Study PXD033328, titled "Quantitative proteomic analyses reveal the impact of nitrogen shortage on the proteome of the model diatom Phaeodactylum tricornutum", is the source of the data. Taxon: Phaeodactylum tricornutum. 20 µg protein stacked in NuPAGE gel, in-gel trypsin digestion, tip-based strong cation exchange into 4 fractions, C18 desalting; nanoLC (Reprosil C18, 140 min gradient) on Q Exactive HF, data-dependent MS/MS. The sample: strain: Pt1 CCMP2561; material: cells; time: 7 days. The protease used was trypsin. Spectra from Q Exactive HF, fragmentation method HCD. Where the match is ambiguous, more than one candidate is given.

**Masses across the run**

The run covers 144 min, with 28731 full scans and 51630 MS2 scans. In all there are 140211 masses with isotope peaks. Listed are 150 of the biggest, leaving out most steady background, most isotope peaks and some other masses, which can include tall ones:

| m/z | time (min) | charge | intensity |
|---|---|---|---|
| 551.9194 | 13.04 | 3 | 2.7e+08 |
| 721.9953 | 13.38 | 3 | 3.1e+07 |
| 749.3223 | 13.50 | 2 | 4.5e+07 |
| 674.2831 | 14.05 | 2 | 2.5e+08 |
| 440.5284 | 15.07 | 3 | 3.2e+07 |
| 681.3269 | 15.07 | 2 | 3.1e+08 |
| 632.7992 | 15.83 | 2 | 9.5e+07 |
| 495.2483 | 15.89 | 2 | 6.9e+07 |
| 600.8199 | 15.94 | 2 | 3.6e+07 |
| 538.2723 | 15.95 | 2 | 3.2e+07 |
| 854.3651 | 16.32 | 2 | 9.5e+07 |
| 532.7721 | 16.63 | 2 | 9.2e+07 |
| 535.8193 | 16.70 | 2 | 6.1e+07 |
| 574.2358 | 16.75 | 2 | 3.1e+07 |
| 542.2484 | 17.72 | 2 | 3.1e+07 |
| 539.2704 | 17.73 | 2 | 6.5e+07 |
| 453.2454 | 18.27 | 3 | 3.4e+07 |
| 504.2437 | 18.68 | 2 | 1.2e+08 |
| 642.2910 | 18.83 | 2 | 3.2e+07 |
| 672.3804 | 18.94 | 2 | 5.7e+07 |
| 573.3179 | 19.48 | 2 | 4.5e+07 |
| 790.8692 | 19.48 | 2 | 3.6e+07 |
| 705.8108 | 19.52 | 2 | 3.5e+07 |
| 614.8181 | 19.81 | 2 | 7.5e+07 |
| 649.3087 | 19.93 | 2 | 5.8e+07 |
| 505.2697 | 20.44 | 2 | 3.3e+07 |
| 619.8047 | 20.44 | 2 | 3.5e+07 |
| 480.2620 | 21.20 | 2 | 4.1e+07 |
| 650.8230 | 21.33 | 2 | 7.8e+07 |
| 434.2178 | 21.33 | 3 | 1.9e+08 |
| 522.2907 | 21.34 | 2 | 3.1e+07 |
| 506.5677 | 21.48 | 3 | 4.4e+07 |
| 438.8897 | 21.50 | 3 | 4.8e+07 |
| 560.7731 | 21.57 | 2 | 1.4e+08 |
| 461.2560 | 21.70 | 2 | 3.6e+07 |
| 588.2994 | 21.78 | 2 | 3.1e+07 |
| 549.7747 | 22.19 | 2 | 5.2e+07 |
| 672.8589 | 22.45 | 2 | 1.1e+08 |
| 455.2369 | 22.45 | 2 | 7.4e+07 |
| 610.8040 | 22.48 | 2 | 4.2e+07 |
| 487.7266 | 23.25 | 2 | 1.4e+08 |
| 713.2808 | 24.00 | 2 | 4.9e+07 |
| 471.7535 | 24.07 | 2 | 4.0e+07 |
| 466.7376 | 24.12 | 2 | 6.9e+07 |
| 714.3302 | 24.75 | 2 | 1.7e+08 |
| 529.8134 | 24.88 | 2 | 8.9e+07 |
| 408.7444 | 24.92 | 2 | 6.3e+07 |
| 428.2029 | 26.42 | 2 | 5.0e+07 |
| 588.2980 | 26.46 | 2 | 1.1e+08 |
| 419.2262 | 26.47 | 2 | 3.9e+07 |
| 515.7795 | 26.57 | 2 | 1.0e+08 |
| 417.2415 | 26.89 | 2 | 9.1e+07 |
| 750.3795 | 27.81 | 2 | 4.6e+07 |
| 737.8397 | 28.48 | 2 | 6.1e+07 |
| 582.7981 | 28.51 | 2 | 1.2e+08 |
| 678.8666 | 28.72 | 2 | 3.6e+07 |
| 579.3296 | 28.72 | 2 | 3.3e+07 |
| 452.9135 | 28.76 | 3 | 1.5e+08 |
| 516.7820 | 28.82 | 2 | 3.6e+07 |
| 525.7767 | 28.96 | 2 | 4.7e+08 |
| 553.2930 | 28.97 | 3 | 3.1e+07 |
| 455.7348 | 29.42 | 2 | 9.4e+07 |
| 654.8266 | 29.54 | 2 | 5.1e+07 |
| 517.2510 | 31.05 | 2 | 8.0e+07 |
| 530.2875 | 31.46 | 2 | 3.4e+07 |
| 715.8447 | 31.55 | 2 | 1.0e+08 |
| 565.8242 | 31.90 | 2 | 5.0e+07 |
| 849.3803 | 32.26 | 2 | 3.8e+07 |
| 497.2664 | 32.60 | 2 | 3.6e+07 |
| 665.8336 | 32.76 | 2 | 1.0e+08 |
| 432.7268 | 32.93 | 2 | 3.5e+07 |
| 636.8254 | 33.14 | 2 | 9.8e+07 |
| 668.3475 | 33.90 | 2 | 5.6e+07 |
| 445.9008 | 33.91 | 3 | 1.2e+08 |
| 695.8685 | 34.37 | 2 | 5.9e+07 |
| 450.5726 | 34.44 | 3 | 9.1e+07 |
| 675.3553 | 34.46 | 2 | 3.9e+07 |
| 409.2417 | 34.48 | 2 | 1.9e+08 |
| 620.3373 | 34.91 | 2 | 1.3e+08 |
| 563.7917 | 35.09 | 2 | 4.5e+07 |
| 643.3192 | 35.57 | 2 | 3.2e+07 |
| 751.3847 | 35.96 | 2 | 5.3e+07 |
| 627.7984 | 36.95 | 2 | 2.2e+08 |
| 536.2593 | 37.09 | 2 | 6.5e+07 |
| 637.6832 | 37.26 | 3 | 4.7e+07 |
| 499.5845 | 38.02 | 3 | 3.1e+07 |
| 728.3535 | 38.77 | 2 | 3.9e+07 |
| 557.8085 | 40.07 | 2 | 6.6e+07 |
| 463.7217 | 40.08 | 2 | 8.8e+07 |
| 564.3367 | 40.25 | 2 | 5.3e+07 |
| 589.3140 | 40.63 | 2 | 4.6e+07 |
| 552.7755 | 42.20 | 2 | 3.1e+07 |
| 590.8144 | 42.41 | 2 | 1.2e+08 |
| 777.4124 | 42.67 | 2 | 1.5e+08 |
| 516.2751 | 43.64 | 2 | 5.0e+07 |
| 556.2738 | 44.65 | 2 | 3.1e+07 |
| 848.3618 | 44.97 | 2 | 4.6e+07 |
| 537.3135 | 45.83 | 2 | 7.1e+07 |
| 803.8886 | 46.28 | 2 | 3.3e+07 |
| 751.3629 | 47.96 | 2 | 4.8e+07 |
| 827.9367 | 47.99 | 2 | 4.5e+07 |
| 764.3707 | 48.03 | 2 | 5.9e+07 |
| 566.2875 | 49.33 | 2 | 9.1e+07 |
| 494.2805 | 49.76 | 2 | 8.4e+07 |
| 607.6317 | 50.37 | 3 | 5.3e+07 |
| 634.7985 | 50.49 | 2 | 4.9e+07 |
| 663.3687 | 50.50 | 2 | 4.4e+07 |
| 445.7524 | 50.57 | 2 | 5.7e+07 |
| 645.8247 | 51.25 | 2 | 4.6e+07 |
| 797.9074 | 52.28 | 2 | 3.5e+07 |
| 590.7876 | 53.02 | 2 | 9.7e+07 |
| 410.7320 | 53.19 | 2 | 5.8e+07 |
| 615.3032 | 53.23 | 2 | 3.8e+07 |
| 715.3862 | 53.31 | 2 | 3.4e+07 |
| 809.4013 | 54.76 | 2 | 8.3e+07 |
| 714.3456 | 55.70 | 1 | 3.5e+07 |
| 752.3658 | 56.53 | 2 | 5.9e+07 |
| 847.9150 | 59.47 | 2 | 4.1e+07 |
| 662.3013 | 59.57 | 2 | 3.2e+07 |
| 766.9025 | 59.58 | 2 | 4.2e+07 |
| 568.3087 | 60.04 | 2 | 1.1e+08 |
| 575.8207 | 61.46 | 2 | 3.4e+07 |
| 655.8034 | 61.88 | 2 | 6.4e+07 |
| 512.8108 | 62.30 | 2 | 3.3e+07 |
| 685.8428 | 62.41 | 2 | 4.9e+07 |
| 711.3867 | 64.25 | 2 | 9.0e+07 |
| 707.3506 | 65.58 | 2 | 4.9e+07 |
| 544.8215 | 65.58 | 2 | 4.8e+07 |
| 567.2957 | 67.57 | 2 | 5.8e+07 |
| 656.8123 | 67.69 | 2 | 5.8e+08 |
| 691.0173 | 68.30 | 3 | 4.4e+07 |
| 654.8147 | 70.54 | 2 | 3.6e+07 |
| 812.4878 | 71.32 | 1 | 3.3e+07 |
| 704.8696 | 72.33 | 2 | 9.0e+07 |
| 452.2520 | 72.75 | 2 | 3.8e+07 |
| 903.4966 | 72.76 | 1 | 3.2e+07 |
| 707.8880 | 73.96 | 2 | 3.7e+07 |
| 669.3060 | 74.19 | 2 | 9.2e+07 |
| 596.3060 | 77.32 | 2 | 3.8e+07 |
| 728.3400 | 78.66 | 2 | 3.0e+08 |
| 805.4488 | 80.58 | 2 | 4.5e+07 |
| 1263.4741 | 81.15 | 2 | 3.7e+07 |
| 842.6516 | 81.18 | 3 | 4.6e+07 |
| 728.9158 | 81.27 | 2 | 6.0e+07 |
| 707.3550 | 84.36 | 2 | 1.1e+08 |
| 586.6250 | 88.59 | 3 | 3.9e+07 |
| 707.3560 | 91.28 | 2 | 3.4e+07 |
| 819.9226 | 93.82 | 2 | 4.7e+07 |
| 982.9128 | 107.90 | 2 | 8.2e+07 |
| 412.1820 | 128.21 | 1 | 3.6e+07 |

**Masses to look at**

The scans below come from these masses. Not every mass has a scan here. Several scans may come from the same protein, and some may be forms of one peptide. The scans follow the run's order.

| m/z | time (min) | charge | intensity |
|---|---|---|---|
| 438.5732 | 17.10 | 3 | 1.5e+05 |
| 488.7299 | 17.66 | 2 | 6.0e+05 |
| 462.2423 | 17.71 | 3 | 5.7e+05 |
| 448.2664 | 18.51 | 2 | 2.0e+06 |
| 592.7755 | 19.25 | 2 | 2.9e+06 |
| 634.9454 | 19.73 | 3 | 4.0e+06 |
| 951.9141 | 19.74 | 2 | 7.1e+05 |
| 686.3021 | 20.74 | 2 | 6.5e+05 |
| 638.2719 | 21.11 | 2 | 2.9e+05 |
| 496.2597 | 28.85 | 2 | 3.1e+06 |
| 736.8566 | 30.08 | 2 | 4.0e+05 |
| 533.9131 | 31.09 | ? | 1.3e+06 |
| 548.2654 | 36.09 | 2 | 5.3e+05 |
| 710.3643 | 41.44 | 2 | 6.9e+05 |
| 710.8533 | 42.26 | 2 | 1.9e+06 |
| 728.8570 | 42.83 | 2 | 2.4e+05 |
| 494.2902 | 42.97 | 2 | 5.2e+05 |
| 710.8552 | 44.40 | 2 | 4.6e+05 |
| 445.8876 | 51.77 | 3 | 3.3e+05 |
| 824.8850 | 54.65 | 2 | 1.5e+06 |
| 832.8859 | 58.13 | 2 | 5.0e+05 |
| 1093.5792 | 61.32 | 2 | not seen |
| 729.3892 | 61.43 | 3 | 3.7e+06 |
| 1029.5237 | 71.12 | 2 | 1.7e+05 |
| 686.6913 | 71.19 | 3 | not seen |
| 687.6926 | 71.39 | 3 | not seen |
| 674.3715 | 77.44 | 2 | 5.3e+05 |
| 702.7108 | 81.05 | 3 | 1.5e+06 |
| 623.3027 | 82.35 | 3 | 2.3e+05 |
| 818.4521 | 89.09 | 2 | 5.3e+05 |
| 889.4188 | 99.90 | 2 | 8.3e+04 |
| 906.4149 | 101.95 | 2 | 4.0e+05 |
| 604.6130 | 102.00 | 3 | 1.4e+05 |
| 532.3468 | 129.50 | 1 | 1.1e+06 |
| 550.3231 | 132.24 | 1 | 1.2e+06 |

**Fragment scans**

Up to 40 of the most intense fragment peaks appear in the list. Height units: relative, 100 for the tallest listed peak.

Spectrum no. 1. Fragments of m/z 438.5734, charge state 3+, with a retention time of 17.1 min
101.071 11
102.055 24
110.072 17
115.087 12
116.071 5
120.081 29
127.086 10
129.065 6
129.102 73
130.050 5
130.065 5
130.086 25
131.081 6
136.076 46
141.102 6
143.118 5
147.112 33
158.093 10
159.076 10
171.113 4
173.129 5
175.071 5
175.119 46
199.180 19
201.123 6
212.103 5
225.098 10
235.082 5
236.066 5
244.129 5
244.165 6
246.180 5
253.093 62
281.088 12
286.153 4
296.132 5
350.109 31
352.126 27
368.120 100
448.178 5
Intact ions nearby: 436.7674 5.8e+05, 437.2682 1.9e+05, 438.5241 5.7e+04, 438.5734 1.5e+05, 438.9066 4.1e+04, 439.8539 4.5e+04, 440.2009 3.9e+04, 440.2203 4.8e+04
Suggested sequence: no confident match

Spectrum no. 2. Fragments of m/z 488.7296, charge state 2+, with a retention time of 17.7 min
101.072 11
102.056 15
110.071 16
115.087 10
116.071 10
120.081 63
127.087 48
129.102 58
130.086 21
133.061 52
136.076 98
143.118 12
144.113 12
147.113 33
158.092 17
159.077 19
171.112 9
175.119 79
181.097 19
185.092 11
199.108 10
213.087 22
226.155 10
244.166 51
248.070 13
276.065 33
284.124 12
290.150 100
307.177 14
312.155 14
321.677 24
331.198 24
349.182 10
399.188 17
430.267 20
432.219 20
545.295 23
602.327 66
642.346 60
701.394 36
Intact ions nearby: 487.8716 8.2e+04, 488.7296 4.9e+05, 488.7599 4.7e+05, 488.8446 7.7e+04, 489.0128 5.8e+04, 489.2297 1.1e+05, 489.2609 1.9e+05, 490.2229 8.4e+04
Suggested sequence: DC(cam)VGIAADR
How sure: confident, 99%
Identified fragments: 175.119 [y1] | 290.150 [y2] | 432.219 [y4] | 602.327 [y6] | 701.394 [y7] | 276.065 [b2] | 158.092 [y1-17] | 248.070 [a2]

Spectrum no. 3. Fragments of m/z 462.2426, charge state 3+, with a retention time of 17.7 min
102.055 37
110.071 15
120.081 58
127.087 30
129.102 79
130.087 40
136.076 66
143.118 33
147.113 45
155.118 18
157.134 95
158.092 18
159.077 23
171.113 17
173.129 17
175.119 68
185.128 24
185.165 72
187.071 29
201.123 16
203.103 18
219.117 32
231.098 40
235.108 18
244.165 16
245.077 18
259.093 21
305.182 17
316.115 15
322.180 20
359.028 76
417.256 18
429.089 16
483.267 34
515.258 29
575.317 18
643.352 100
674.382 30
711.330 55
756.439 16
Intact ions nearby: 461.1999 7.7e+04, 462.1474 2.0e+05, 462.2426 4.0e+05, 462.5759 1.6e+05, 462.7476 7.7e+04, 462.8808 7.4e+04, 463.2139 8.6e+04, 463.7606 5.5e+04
Suggested sequence: AIADEELPENRK
How sure: fairly confident, 90%
Identified fragments: 147.113 [y1] | 417.256 [y3] | 643.352 [y5] | 322.180 [y5^2] | 756.439 [y6] | 185.128 [b2] | 129.102 [y1-18] | 130.087 [y1-17] | 157.134 [a2] | 316.115 [int(ADE)] | 102.055 [E immonium]

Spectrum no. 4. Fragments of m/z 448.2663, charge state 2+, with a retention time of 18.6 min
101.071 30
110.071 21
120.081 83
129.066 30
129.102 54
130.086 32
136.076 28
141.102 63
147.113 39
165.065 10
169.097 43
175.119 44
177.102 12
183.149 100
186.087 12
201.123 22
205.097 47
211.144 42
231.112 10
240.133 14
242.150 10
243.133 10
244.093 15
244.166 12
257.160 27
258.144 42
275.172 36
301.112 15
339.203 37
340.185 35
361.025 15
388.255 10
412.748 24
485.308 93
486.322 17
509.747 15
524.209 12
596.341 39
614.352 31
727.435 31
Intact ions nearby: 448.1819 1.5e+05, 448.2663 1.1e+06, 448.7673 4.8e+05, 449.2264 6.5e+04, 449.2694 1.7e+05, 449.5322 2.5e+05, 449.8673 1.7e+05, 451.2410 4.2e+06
Suggested sequence: APIEPIQK
How sure: confident, 99%
Identified fragments: 147.113 [y1] | 275.172 [y2] | 388.255 [y3] | 485.308 [y4] | 614.352 [y5] | 727.435 [y6] | 412.748 [y7^2] | 169.097 [b2] | 129.102 [y1-18] | 130.086 [y1-17] | 257.160 [y2-18] | 258.144 [y2-17] | 596.341 [y5-18] | 141.102 [a2] | 339.203 [int(PIQ)] | 340.185 [int(PIE)] | 101.071 [Q immonium]

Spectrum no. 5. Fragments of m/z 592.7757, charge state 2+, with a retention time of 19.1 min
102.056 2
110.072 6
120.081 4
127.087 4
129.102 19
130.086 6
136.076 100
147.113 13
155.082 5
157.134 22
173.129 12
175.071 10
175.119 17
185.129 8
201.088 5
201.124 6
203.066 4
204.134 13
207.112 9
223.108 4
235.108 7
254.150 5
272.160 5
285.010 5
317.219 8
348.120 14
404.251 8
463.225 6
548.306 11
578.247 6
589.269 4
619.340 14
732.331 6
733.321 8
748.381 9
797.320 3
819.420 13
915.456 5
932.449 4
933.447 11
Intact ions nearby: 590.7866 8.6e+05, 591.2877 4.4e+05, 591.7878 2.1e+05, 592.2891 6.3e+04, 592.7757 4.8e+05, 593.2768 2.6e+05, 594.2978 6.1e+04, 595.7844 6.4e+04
Suggested sequence: DSYAEAGSSLGK
How sure: confident, 99%
Identified fragments: 147.113 [y1] | 204.134 [y2] | 317.219 [y3] | 404.251 [y4] | 548.306 [y6] | 619.340 [y7] | 748.381 [y8] | 819.420 [y9] | 203.066 [b2] | 129.102 [y1-18] | 130.086 [y1-17] | 348.120 [b3-18] | 175.071 [a2] | 173.129 [int(SL-28)] | 201.088 [int(AE)] | 201.124 [int(SL)] | 207.112 [int(YA-28)] | 235.108 [int(YA)] | 102.056 [E immonium] | 136.076 [Y immonium]

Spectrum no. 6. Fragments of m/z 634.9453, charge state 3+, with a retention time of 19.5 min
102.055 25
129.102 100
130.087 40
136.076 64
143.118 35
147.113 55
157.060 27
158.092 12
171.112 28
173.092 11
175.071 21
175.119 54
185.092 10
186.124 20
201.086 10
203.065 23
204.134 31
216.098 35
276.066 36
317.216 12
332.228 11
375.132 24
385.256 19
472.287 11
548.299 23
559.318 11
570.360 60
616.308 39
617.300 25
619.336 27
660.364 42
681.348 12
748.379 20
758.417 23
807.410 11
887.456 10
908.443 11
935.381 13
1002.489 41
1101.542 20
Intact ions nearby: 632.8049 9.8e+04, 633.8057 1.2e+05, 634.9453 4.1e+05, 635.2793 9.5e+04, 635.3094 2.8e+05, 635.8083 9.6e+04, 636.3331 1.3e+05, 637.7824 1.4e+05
Compared with scan 5, this peptide measures about 718.28 Da heavier. Shared peaks include scan 5's y1, y2, y3, y6, y7 and y8.
Suggested sequence: SDDDSAKDSYAEAGSSLGK
How sure: fairly confident, 90%
Identified fragments: 147.113 [y1] | 204.134 [y2] | 317.216 [y3] | 548.299 [y6] | 619.336 [y7] | 748.379 [y8] | 203.065 [b2] | 129.102 [y1-18] | 130.087 [y1-17] | 186.124 [y2-18] | 175.071 [a2] | 216.098 [int(AGS)] | 102.055 [E immonium] | 136.076 [Y immonium]

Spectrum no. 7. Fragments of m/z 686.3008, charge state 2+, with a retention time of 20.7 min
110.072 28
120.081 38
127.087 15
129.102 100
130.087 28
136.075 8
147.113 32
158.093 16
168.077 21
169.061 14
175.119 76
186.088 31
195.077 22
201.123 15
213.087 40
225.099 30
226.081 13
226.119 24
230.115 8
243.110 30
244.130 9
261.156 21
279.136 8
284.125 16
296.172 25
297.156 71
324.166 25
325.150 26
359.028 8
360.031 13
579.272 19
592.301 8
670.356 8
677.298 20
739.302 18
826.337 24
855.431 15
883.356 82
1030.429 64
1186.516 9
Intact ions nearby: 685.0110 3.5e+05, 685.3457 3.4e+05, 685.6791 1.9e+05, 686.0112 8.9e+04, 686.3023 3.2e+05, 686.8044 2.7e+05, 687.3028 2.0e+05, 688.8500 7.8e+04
Suggested sequence: QGGVFGSC(cam)TTSDR
How sure: confident, 99%
Identified fragments: 175.119 [y1] | 579.272 [y5] | 739.302 [y6] | 826.337 [y7] | 883.356 [y8] | 1030.429 [y9] | 1186.516 [y11] | 186.088 [b2] | 243.110 [b3] | 168.077 [b2-18] | 169.061 [b2-17] | 225.099 [b3-18] | 226.081 [b3-17] | 324.166 [b4-18] | 325.150 [b4-17] | 158.093 [a2] | 677.298 [precursor-18^2] | 120.081 [F immonium]

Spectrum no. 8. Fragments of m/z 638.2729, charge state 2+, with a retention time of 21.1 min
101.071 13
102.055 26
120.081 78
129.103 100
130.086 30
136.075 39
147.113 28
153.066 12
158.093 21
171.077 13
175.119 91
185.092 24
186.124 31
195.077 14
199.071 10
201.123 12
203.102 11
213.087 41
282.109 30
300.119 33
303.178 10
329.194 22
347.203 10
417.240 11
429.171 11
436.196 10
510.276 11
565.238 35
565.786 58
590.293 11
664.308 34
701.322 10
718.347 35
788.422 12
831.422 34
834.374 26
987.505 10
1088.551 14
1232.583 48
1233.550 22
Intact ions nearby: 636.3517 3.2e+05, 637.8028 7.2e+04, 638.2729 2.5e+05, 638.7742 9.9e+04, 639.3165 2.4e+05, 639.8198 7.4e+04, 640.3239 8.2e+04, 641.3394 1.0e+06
Suggested sequence: ETFSM(ox)VEC(cam)TR
How sure: leaning, 70%
Identified fragments: 175.119 [y1] | 436.196 [y3] | 565.238 [y4] | 664.308 [y5] | 158.093 [y1-17] | 834.374 [y7-64] | 213.087 [b2-18] | 102.055 [a1] | 203.102 [a2] | 120.081 [F immonium]

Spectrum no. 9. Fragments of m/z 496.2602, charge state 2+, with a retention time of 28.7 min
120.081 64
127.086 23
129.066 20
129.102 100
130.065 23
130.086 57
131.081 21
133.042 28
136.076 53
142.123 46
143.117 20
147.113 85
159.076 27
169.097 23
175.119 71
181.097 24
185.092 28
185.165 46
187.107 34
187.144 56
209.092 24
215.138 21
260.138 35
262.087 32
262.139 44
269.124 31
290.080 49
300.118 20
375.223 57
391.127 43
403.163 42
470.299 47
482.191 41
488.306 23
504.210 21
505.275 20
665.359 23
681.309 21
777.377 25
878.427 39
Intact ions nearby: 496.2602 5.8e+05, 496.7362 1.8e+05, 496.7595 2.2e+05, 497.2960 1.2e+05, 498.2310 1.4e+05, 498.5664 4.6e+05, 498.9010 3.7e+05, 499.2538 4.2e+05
Suggested sequence: ITC(cam)EILDK
How sure: confident, 99%
Identified fragments: 147.113 [y1] | 262.139 [y2] | 375.223 [y3] | 488.306 [y4] | 777.377 [y6] | 878.427 [y7] | 215.138 [b2] | 504.210 [b4] | 129.102 [y1-18] | 130.086 [y1-17] | 470.299 [y4-18] | 187.144 [a2] | 391.127 [int(TC(cam)E)] | 403.163 [int(C(cam)EI)] | 133.042 [C(cam) immonium]

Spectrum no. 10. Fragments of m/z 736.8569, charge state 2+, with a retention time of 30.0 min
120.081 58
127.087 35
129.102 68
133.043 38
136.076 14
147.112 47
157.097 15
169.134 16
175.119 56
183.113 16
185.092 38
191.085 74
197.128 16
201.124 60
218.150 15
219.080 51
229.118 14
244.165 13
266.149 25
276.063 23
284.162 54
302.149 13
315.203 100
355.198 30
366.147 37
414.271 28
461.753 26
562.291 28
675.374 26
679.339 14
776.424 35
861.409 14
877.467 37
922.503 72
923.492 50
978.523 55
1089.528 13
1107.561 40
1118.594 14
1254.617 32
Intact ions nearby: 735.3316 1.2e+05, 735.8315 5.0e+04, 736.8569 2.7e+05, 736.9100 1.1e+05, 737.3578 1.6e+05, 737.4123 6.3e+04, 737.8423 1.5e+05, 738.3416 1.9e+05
Suggested sequence: M(ox)AFETTTITTGQR
How sure: confident, 99%
Identified fragments: 175.119 [y1] | 562.291 [y5] | 675.374 [y6] | 776.424 [y7] | 877.467 [y8] | 978.523 [y9] | 1107.561 [y10] | 1254.617 [y11] | 219.080 [b2] | 366.147 [b3] | 302.149 [b3-64] | 191.085 [a2] | 120.081 [F immonium]

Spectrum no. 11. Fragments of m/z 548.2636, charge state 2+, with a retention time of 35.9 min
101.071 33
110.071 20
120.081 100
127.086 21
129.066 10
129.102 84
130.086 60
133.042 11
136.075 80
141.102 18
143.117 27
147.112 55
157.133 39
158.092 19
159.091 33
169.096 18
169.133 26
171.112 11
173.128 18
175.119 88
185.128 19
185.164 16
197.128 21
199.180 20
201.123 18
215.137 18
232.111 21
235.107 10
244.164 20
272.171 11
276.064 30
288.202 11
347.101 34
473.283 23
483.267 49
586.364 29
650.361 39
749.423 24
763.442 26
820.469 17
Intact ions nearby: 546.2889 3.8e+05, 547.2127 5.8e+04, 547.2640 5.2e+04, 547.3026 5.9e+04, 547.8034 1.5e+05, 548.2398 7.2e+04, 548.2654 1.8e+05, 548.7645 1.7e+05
Suggested sequence: C(cam)DAYLAAVGR
How sure: confident, 99%
Identified fragments: 175.119 [y1] | 473.283 [y5] | 586.364 [y6] | 749.423 [y7] | 820.469 [y8] | 276.064 [b2] | 347.101 [b3] | 158.092 [y1-17] | 133.042 [a1] | 136.075 [Y immonium]

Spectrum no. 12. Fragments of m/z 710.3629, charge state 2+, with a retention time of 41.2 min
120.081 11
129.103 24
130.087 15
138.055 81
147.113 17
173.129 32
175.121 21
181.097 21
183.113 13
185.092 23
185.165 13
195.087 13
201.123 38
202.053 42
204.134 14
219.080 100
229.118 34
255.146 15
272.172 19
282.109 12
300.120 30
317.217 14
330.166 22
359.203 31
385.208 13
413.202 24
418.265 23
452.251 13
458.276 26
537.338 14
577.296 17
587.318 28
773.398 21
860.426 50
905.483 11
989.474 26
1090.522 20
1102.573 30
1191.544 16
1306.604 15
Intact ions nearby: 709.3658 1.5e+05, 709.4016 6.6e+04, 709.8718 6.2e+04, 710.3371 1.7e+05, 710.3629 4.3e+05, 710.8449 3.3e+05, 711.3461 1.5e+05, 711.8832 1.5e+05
Suggested sequence: AM(ox)VPSDILTASNGK
How sure: fairly confident, 90%
Identified fragments: 147.113 [y1] | 204.134 [y2] | 577.296 [y6] | 1102.573 [y11] | 219.080 [b2] | 129.103 [y1-18] | 130.087 [y1-17]

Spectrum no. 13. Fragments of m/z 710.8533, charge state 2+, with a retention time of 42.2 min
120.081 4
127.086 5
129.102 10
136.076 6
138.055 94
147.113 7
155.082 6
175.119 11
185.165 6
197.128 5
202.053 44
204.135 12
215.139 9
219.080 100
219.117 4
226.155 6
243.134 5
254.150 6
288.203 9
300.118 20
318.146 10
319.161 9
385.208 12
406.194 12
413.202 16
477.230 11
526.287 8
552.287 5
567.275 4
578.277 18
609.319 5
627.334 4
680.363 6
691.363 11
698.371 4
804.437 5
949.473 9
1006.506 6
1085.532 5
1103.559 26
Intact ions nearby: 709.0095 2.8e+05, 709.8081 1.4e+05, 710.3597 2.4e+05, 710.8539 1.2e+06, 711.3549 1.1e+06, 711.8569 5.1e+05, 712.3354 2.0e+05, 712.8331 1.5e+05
Relative to scan 12, the neutral mass is about 0.98 Da heavier. Shared peaks include that scan's b2, y1 and y2. Moved by the same mass: scan 12's y6 to 578.277, y11 to 1103.559.
Suggested sequence: AM(ox)VPSDILTASN(deam)GK
How sure: confident, 99%
Identified fragments: 147.113 [y1] | 204.135 [y2] | 319.161 [y3] | 406.194 [y4] | 477.230 [y5] | 578.277 [y6] | 691.363 [y7] | 1006.506 [y10] | 1103.559 [y11] | 552.287 [y11^2] | 219.080 [b2] | 318.146 [b3] | 129.102 [y1-18] | 155.082 [b2-64] | 254.150 [b3-64] | 197.128 [int(VP)] | 215.139 [int(LT)] | 300.118 [int(PSD)] | 413.202 [int(PSDI)] | 526.287 [int(PSDIL)] | 627.334 [int(PSDILT)]

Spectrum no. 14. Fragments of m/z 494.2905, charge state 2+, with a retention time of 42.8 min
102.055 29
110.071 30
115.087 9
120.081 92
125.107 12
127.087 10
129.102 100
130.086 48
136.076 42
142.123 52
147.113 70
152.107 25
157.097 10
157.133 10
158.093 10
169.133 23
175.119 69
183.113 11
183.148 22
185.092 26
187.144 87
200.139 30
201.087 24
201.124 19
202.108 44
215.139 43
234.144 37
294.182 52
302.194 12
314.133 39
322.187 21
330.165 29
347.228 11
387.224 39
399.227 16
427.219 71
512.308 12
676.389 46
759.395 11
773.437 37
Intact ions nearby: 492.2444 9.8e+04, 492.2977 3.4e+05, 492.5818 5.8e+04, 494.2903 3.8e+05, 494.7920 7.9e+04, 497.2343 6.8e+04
Suggested sequence: LTPSELISK
How sure: confident, 99%
Identified fragments: 147.113 [y1] | 234.144 [y2] | 347.228 [y3] | 676.389 [y6] | 773.437 [y7] | 387.224 [y7^2] | 215.139 [b2] | 399.227 [b4] | 129.102 [y1-18] | 130.086 [y1-17] | 294.182 [b3-18] | 187.144 [a2] | 314.133 [int(PSE)] | 330.165 [int(SEL)] | 427.219 [int(PSEL)] | 102.055 [E immonium]

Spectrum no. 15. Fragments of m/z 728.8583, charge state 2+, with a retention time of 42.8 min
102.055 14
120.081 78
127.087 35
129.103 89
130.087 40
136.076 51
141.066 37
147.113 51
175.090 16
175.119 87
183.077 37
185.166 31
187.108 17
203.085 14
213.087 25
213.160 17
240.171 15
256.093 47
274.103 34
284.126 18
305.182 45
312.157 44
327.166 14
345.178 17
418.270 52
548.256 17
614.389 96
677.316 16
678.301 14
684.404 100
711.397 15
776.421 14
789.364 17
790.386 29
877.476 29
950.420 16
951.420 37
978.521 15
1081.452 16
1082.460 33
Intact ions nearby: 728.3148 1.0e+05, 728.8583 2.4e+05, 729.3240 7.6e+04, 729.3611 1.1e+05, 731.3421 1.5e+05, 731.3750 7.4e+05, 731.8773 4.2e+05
Compared with scan 10, the neutral mass is about 16.00 Da lighter. Recurring here: scan 10's y1, y7, y8 and y9. Moved by the same mass: that scan's b2 to 203.085.
Suggested sequence: MAFETTTITTGQR
How sure: fairly confident, 90%
Identified fragments: 175.119 [y1] | 776.421 [y7] | 877.476 [y8] | 978.521 [y9] | 203.085 [b2] | 175.090 [a2] | 102.055 [E immonium] | 120.081 [F immonium]

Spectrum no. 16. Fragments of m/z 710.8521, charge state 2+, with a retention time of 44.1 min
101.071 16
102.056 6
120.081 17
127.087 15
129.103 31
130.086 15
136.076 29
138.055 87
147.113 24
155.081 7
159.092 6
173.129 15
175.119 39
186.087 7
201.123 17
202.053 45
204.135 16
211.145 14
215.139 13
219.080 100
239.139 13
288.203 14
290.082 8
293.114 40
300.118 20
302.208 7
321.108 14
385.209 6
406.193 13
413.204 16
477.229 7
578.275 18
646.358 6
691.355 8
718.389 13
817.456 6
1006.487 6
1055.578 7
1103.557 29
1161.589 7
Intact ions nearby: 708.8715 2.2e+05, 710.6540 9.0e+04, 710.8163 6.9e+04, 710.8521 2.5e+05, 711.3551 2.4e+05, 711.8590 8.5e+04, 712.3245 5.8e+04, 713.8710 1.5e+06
The same precursor as scan 13, but 2 min later. Recurring here: scan 13's b2, y1, y2, y4, y5, y6, y7 and y11.
Suggested sequence: AM(ox)VPSDILTASN(deam)GK
How sure: confident, 98%
Identified fragments: 147.113 [y1] | 204.135 [y2] | 406.193 [y4] | 477.229 [y5] | 578.275 [y6] | 691.355 [y7] | 1103.557 [y11] | 219.080 [b2] | 129.103 [y1-18] | 130.086 [y1-17] | 155.081 [b2-64] | 300.118 [int(PSD)] | 413.204 [int(PSDI)]

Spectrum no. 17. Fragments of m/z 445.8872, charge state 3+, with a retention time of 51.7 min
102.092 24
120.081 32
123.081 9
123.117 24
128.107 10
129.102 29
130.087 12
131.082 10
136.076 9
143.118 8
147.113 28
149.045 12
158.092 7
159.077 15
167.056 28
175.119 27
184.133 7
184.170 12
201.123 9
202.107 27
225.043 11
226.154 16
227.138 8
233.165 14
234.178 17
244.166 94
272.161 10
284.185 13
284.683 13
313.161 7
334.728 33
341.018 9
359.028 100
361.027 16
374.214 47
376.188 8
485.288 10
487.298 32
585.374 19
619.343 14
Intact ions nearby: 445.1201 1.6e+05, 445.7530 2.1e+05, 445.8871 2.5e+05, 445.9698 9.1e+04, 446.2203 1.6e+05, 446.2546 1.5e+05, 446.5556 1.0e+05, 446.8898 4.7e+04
Suggested sequence: FDC(cam)GGAAAVLGAAR
How sure: tentative, 60%
Identified fragments: 175.119 [y1] | 374.214 [y4] | 487.298 [y5] | 158.092 [y1-17] | 120.081 [F immonium]

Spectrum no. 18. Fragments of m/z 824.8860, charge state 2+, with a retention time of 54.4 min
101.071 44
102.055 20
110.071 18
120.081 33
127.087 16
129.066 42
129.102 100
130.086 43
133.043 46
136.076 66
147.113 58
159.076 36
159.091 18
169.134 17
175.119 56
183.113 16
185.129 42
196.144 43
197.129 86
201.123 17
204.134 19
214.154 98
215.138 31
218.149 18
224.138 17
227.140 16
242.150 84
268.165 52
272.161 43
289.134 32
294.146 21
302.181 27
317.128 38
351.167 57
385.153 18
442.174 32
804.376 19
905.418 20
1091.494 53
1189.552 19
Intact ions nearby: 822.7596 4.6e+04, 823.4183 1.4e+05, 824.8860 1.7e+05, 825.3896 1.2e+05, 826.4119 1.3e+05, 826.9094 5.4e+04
Suggested sequence: QIC(cam)GVWTDNDELAK
How sure: fairly confident, 90%
Identified fragments: 147.113 [y1] | 218.149 [y2] | 804.376 [y7] | 905.418 [y8] | 1091.494 [y9] | 242.150 [b2] | 129.102 [y1-18] | 130.086 [y1-17] | 201.123 [y2-17] | 224.138 [b2-18] | 385.153 [b3-17] | 442.174 [b4-17] | 101.071 [a1] | 214.154 [a2] | 317.128 [int(C(cam)GV)] | 102.055 [E immonium] | 133.043 [C(cam) immonium] | 159.091 [W immonium]

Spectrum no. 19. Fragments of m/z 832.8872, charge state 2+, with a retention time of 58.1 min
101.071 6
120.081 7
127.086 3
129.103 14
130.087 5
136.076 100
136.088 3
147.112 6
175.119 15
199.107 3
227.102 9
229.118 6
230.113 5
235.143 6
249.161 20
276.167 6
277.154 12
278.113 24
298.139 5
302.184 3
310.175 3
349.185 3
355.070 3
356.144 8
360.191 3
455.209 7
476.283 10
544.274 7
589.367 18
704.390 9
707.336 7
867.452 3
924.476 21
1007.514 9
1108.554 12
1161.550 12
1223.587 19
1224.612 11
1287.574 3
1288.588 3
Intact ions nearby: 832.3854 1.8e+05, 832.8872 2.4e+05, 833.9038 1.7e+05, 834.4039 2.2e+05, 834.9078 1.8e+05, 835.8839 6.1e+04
Suggested sequence: GGYVDTM(ox)GYDISLTR with an M+1 precursor
How sure: confident, 99%
Identified fragments: 175.119 [y1] | 276.167 [y2] | 476.283 [y4] | 589.367 [y5] | 704.390 [y6] | 867.452 [y7] | 924.476 [y8] | 1287.574 [y11] | 278.113 [b3] | 1007.514 [y9-64] | 1223.587 [y11-64] | 229.118 [int(DI)] | 136.076 [Y immonium] | 1288.588 [y11+i]

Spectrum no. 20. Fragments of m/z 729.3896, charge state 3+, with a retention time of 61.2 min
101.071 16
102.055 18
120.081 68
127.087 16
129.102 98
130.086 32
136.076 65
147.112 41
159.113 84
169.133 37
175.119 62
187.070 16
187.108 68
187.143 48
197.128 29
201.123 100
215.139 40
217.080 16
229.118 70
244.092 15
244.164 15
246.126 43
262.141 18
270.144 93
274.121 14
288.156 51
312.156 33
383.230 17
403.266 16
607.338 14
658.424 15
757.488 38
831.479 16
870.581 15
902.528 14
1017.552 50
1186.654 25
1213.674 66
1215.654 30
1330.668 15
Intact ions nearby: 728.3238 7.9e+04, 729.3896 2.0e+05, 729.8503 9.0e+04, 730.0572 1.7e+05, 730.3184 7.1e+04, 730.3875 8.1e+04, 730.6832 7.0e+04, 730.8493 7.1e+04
Suggested sequence: SVTILSEGGEPVDASVIEAGKK
How sure: fairly confident, 90%
Identified fragments: 147.112 [y1] | 403.266 [y4] | 831.479 [y8] | 902.528 [y9] | 1017.552 [y10] | 1213.674 [y12] | 607.338 [y12^2] | 187.108 [b2] | 288.156 [b3] | 129.102 [y1-18] | 130.086 [y1-17] | 270.144 [b3-18] | 383.230 [b4-18] | 159.113 [a2] | 244.092 [int(EGG)] | 312.156 [int(PVD)] | 102.055 [E immonium]

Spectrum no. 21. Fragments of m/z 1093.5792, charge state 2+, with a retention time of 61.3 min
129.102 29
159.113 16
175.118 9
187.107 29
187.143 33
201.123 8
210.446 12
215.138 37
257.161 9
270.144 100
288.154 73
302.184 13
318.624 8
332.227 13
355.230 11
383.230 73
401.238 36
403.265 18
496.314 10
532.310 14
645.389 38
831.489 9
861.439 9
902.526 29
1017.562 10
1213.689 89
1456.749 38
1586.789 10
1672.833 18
The same neutral mass as scan 20, at another charge and at about the same time. The peaks in common include scan 20's b2, b3, y4, y8, y9 and y10.
Suggested sequence: SVTILSEGGEPVDASVIEAGKK
How sure: confident, 99%
Identified fragments: 332.227 [y3] | 403.265 [y4] | 532.310 [y5] | 645.389 [y6] | 831.489 [y8] | 902.526 [y9] | 1017.562 [y10] | 1456.749 [y15] | 1672.833 [y17] | 187.107 [b2] | 288.154 [b3] | 401.238 [b4] | 129.102 [y1-18] | 270.144 [b3-18] | 383.230 [b4-18] | 496.314 [b5-18] | 159.113 [a2] | 187.143 [int(TI-28)] | 201.123 [int(VT)] | 215.138 [int(TI)] | 257.161 [int(AGK)]

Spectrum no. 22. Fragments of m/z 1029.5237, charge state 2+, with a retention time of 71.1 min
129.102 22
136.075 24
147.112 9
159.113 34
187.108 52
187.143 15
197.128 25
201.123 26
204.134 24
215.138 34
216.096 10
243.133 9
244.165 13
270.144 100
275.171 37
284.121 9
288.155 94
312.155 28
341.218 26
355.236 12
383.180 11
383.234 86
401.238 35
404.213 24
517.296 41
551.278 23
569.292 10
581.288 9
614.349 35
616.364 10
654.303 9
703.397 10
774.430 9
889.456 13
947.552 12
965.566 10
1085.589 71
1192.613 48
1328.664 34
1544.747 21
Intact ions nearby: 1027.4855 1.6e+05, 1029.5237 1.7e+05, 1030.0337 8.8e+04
Compared with scan 21, this peptide measures about 128.11 Da lighter. Shared peaks include scan 21's b2, b3 and b4. Moved by the same mass: scan 21's y9 to 774.430 (y8 here), y10 to 889.456 (y9 here), y15 to 1328.664 (y14 here), y17 to 1544.747 (y16 here).
Suggested sequence: SVTILSEGGEPVDASVIEAGK
How sure: fairly confident, 90%
Identified fragments: 147.112 [y1] | 204.134 [y2] | 275.171 [y3] | 404.213 [y4] | 517.296 [y5] | 616.364 [y6] | 703.397 [y7] | 774.430 [y8] | 889.456 [y9] | 1085.589 [y11] | 1328.664 [y14] | 1544.747 [y16] | 187.108 [b2] | 288.155 [b3] | 401.238 [b4] | 129.102 [y1-18] | 270.144 [b3-18] | 159.113 [a2] | 187.143 [int(TI-28)] | 197.128 [int(PV)] | 201.123 [int(VT)] | 215.138 [int(TI)] | 243.133 [int(IE)] | 284.121 [int(GEP)] | 312.155 [int(PVD)] | 569.292 [int(PVDASV)]

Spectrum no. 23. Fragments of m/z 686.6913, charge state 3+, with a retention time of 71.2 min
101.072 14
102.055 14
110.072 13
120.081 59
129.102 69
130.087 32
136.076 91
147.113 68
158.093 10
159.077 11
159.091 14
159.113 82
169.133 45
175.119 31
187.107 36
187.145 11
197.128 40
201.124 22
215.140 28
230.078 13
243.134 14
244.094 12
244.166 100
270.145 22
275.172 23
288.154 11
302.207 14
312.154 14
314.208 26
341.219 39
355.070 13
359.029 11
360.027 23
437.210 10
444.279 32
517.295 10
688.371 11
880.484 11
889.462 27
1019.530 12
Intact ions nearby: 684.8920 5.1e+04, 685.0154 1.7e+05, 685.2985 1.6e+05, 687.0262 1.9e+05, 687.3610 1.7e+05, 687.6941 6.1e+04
The same neutral mass as scan 22, at another charge and at about the same time. The peaks in common include that scan's b2, b3, y1, y3, y5 and y9.
Suggested sequence: SVTILSEGGEPVDASVIEAGK
How sure: fairly confident, 90%
Identified fragments: 147.113 [y1] | 275.172 [y3] | 517.295 [y5] | 889.462 [y9] | 187.107 [b2] | 288.154 [b3] | 129.102 [y1-18] | 130.087 [y1-17] | 270.145 [b3-18] | 159.113 [a2] | 244.094 [int(EGG)] | 312.154 [int(PVD)] | 314.208 [int(VTI)] | 102.055 [E immonium]

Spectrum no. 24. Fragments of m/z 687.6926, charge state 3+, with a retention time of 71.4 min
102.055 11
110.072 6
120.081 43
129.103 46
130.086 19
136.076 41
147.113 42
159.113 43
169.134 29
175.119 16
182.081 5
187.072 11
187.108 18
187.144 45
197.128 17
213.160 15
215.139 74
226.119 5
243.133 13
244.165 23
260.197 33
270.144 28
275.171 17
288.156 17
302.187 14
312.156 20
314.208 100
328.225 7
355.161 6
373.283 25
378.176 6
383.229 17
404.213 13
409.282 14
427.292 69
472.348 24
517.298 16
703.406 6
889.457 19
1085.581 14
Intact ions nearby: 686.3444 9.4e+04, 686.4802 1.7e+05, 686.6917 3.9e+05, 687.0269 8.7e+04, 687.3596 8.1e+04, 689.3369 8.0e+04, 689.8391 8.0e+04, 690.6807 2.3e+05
Suggested sequence: SVTILSEGGEPVDASVIEAGK with an M+3 precursor
How sure: fairly confident, 90%
Identified fragments: 147.113 [y1] | 275.171 [y3] | 404.213 [y4] | 517.298 [y5] | 703.406 [y7] | 889.457 [y9] | 1085.581 [y11] | 187.108 [b2] | 288.156 [b3] | 129.103 [y1-18] | 130.086 [y1-17] | 270.144 [b3-18] | 383.229 [b4-18] | 159.113 [a2] | 312.156 [int(PVD)] | 314.208 [int(VTI)] | 328.225 [int(TIL)] | 427.292 [int(VTIL)] | 102.055 [E immonium]

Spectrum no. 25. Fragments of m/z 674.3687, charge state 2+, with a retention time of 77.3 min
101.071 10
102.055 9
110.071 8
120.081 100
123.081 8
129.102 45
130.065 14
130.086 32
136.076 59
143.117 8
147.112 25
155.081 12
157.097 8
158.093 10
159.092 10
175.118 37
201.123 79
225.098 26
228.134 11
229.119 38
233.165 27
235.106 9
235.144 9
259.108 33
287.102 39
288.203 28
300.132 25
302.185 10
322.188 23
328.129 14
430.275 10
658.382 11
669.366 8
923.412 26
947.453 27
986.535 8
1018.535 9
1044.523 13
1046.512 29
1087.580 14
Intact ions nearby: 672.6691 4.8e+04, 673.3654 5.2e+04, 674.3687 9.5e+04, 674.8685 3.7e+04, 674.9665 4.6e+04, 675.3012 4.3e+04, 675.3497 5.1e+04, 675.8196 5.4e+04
Suggested sequence: LFTAQEIDALAR
How sure: fairly confident, 90%
Identified fragments: 175.118 [y1] | 430.275 [y4] | 658.382 [y6] | 986.535 [y9] | 1087.580 [y10] | 158.093 [y1-17] | 233.165 [a2] | 101.071 [Q immonium] | 102.055 [E immonium] | 120.081 [F immonium]

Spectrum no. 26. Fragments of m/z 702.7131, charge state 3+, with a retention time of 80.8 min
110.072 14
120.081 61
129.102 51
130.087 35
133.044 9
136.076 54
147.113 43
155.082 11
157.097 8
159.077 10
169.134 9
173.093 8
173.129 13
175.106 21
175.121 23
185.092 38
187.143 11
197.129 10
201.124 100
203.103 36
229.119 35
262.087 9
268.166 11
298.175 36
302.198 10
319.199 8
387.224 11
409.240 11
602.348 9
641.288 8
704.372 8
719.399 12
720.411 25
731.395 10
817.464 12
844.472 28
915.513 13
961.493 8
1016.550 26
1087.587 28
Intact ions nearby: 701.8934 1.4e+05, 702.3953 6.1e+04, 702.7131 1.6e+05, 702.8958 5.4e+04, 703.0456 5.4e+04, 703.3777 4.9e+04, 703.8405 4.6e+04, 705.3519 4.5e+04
Suggested sequence: DIVNAPHNVLNSLSLAETAK
How sure: tentative, 60%
Identified fragments: 147.113 [y1] | 319.199 [y3] | 719.399 [y7] | 229.119 [b2] | 129.102 [y1-18] | 130.087 [y1-17] | 201.124 [a2] | 110.072 [H immonium]
Likely also present: TTIATALEDQLVK, charge 2, m/z 701.89; its peaks: 203.103 [b2] | 387.224 [b4] | 602.348 [y5] | 731.395 [y6] | 844.472 [y7] | 915.513 [y8]

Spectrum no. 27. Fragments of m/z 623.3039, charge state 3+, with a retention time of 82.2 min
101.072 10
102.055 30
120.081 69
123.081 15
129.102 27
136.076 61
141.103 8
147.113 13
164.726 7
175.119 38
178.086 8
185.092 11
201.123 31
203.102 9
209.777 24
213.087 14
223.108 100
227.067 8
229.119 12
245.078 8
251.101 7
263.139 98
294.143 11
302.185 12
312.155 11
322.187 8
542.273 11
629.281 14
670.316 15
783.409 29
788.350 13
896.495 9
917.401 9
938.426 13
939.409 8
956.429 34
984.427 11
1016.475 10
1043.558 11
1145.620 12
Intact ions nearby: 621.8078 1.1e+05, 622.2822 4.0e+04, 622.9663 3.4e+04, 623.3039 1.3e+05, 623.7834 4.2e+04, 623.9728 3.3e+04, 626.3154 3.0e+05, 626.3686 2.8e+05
Suggested sequence: SYEDEVTFLLQTHER with an M+1 precursor
How sure: confident, 99%
Identified fragments: 175.119 [y1] | 542.273 [y4] | 670.316 [y5] | 783.409 [y6] | 896.495 [y7] | 1043.558 [y8] | 251.101 [b2] | 223.108 [a2] | 201.123 [int(VT)] | 227.067 [int(ED-18)] | 229.119 [int(EV)] | 245.078 [int(ED)] | 101.072 [Q immonium] | 102.055 [E immonium] | 120.081 [F immonium] | 136.076 [Y immonium]

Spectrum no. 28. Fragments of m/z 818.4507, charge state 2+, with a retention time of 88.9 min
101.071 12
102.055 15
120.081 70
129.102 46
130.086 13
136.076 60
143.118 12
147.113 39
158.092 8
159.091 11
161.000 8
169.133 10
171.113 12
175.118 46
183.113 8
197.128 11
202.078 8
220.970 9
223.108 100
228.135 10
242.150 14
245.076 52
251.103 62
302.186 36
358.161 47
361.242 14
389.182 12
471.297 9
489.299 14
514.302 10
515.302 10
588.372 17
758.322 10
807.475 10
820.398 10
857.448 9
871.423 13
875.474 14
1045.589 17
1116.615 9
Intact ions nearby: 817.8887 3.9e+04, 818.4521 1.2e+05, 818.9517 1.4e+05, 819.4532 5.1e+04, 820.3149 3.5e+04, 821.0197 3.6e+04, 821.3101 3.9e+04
Suggested sequence: SYVGLAGLATDVQTLK
How sure: confident, 99%
Identified fragments: 147.113 [y1] | 361.242 [y3] | 489.299 [y4] | 588.372 [y5] | 875.474 [y8] | 1045.589 [y10] | 1116.615 [y11] | 251.103 [b2] | 129.102 [y1-18] | 130.086 [y1-17] | 471.297 [y4-18] | 514.302 [y10-18^2] | 389.182 [b4-18] | 223.108 [a2] | 143.118 [int(GL-28)] | 171.113 [int(GL)] | 228.135 [int(VQ)] | 242.150 [int(GLA)] | 101.071 [Q immonium] | 136.076 [Y immonium]

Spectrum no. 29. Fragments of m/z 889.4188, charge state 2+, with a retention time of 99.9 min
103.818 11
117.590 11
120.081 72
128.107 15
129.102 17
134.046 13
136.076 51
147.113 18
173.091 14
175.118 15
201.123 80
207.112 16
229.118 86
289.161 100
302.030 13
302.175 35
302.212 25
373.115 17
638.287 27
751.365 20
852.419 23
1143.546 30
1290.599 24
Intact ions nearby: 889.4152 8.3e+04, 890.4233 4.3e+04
Suggested sequence: DLATSFYQTLYADNR
How sure: confident, 99%
Identified fragments: 175.118 [y1] | 289.161 [y2] | 638.287 [y5] | 751.365 [y6] | 852.419 [y7] | 1143.546 [y9] | 1290.599 [y10] | 229.118 [b2] | 201.123 [a2] | 173.091 [int(AT)] | 120.081 [F immonium] | 136.076 [Y immonium]

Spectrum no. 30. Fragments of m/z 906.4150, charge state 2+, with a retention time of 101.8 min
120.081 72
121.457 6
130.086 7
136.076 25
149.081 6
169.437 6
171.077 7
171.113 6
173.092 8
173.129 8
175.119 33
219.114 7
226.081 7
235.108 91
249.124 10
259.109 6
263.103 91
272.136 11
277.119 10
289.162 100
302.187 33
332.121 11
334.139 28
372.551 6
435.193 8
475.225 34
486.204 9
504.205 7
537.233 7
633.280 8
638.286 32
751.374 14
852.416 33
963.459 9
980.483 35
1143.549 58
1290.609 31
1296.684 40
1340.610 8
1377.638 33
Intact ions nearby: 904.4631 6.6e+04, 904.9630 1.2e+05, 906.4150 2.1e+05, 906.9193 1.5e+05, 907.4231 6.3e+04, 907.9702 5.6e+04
Suggested sequence: DFATSFYQTLYADNR
How sure: confident, 99%
Identified fragments: 175.119 [y1] | 289.162 [y2] | 475.225 [y4] | 638.286 [y5] | 751.374 [y6] | 852.416 [y7] | 980.483 [y8] | 1143.549 [y9] | 1290.609 [y10] | 1377.638 [y11] | 263.103 [b2] | 334.139 [b3] | 272.136 [y2-17] | 963.459 [y8-17] | 504.205 [b5-18] | 235.108 [a2] | 173.092 [int(AT)] | 219.114 [int(FA)] | 120.081 [F immonium] | 136.076 [Y immonium]

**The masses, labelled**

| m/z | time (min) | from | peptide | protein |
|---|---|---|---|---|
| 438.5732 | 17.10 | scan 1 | unknown | - |
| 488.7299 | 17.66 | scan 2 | DC(cam)VGIAADR | Proteasome subunit beta (B7G8Z3) |
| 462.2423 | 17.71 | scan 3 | AIADEELPENRK | Methyltransferase domain-containing protein (B7GD76) |
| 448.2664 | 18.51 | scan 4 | APIEPIQK | Isochorismatase-like domain-containing protein (A0A8J9TCG9) |
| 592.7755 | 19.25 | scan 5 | DSYAEAGSSLGK | Cytosol aminopeptidase domain-containing protein (A0A8J9XCY1) |
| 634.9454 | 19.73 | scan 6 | SDDDSAKDSYAEAGSSLGK | Cytosol aminopeptidase domain-containing protein (A0A8J9XCY1) |
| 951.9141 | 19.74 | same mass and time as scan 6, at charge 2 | SDDDSAKDSYAEAGSSLGK | Cytosol aminopeptidase domain-containing protein (A0A8J9XCY1) |
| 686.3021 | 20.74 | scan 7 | QGGVFGSC(cam)TTSDR | Isochorismatase-like domain-containing protein (A0A8J9TCG9) |
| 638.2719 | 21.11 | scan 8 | ETFSM(ox)VEC(cam)TR (uncertain) | Methyltransferase domain-containing protein (B7GD76), if the peptide is right |
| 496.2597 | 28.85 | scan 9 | ITC(cam)EILDK | Cytosol aminopeptidase domain-containing protein (A0A8J9XCY1) |
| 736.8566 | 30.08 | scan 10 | M(ox)AFETTTITTGQR | Uncharacterized protein (A0A8J9WZ15) |
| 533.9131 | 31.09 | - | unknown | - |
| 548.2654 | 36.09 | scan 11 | C(cam)DAYLAAVGR | NAD(P)(+) transhydrogenase (Si-specific) (B7FXN2) |
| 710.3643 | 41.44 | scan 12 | AM(ox)VPSDILTASNGK | Cytosol aminopeptidase domain-containing protein (A0A8J9XCY1) |
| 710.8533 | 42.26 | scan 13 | AM(ox)VPSDILTASN(deam)GK | Cytosol aminopeptidase domain-containing protein (A0A8J9XCY1) |
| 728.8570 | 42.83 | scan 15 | MAFETTTITTGQR | Uncharacterized protein (A0A8J9WZ15) |
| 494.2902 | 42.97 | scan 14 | LTPSELISK | Uncharacterized protein (A0A8J9WZ15) |
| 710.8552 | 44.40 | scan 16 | AM(ox)VPSDILTASN(deam)GK | Cytosol aminopeptidase domain-containing protein (A0A8J9XCY1) |
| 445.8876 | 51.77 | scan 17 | FDC(cam)GGAAAVLGAAR (uncertain) | Cytosol aminopeptidase domain-containing protein (A0A8J9XCY1), if the peptide is right |
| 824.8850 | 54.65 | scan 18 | QIC(cam)GVWTDNDELAK | Cytosol aminopeptidase domain-containing protein (A0A8J9XCY1) |
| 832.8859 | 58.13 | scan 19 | GGYVDTM(ox)GYDISLTR with an M+1 precursor | Isochorismatase-like domain-containing protein (A0A8J9TCG9) |
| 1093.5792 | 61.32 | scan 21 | SVTILSEGGEPVDASVIEAGKK | Cytosol aminopeptidase domain-containing protein (A0A8J9XCY1) |
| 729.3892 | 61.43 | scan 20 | SVTILSEGGEPVDASVIEAGKK | Cytosol aminopeptidase domain-containing protein (A0A8J9XCY1) |
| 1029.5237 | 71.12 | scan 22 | SVTILSEGGEPVDASVIEAGK | Cytosol aminopeptidase domain-containing protein (A0A8J9XCY1) |
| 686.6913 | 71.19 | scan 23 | SVTILSEGGEPVDASVIEAGK | Cytosol aminopeptidase domain-containing protein (A0A8J9XCY1) |
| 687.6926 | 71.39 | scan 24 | SVTILSEGGEPVDASVIEAGK with an M+3 precursor | Cytosol aminopeptidase domain-containing protein (A0A8J9XCY1) |
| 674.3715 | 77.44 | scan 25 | LFTAQEIDALAR | Methyltransferase domain-containing protein (B7GD76) |
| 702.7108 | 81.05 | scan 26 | DIVNAPHNVLNSLSLAETAK (uncertain) | Cytosol aminopeptidase domain-containing protein (A0A8J9XCY1), if the peptide is right |
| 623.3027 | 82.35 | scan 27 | SYEDEVTFLLQTHER with an M+1 precursor | Methyltransferase domain-containing protein (B7GD76) |
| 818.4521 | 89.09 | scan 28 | SYVGLAGLATDVQTLK | Proteasome subunit beta (B7G8Z3) |
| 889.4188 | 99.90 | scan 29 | DLATSFYQTLYADNR | Cytosol aminopeptidase domain-containing protein (A0A8J9XCY1) |
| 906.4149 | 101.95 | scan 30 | DFATSFYQTLYADNR | a variant or close relative of Cytosol aminopeptidase domain-containing protein (A0A8J9XCY1) |
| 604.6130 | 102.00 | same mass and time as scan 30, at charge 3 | DFATSFYQTLYADNR | a variant or close relative of Cytosol aminopeptidase domain-containing protein (A0A8J9XCY1) |
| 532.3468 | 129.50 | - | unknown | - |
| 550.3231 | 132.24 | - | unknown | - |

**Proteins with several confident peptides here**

- Scans 2 and 28: 2 peptides of Proteasome subunit beta (PHATRDRAFT_30003, B7G8Z3). These scans cover residues 18-26 and 49-64 of its 204 residues.
- Scans 3, 25 and 27: 3 peptides of Methyltransferase domain-containing protein (PHATRDRAFT_41071, B7GD76). These scans cover residues 83-97, 145-156 and 296-307 of its 342 residues. Scan 8 may belong here too.
- Scans 4, 7 and 19: 3 peptides of Isochorismatase-like domain-containing protein (PTTT1_LOCUS46087, A0A8J9TCG9). These scans cover residues 39-61 and 209-221 of its 230 residues.
- Scans 5, 6, 9, 12, 13, 16, 18, 20, 21, 22, 23, 24, 29 and 30: 9 peptides of Cytosol aminopeptidase domain-containing protein (PTTT1_LOCUS52134, A0A8J9XCY1) or of its close relatives. Scans 17 and 26 may belong here too.
- Scans 10, 14 and 15: 2 peptides of Uncharacterized protein (PTTT1_LOCUS260, A0A8J9WZ15). These scans cover residues 165-173 and 200-212 of its 450 residues.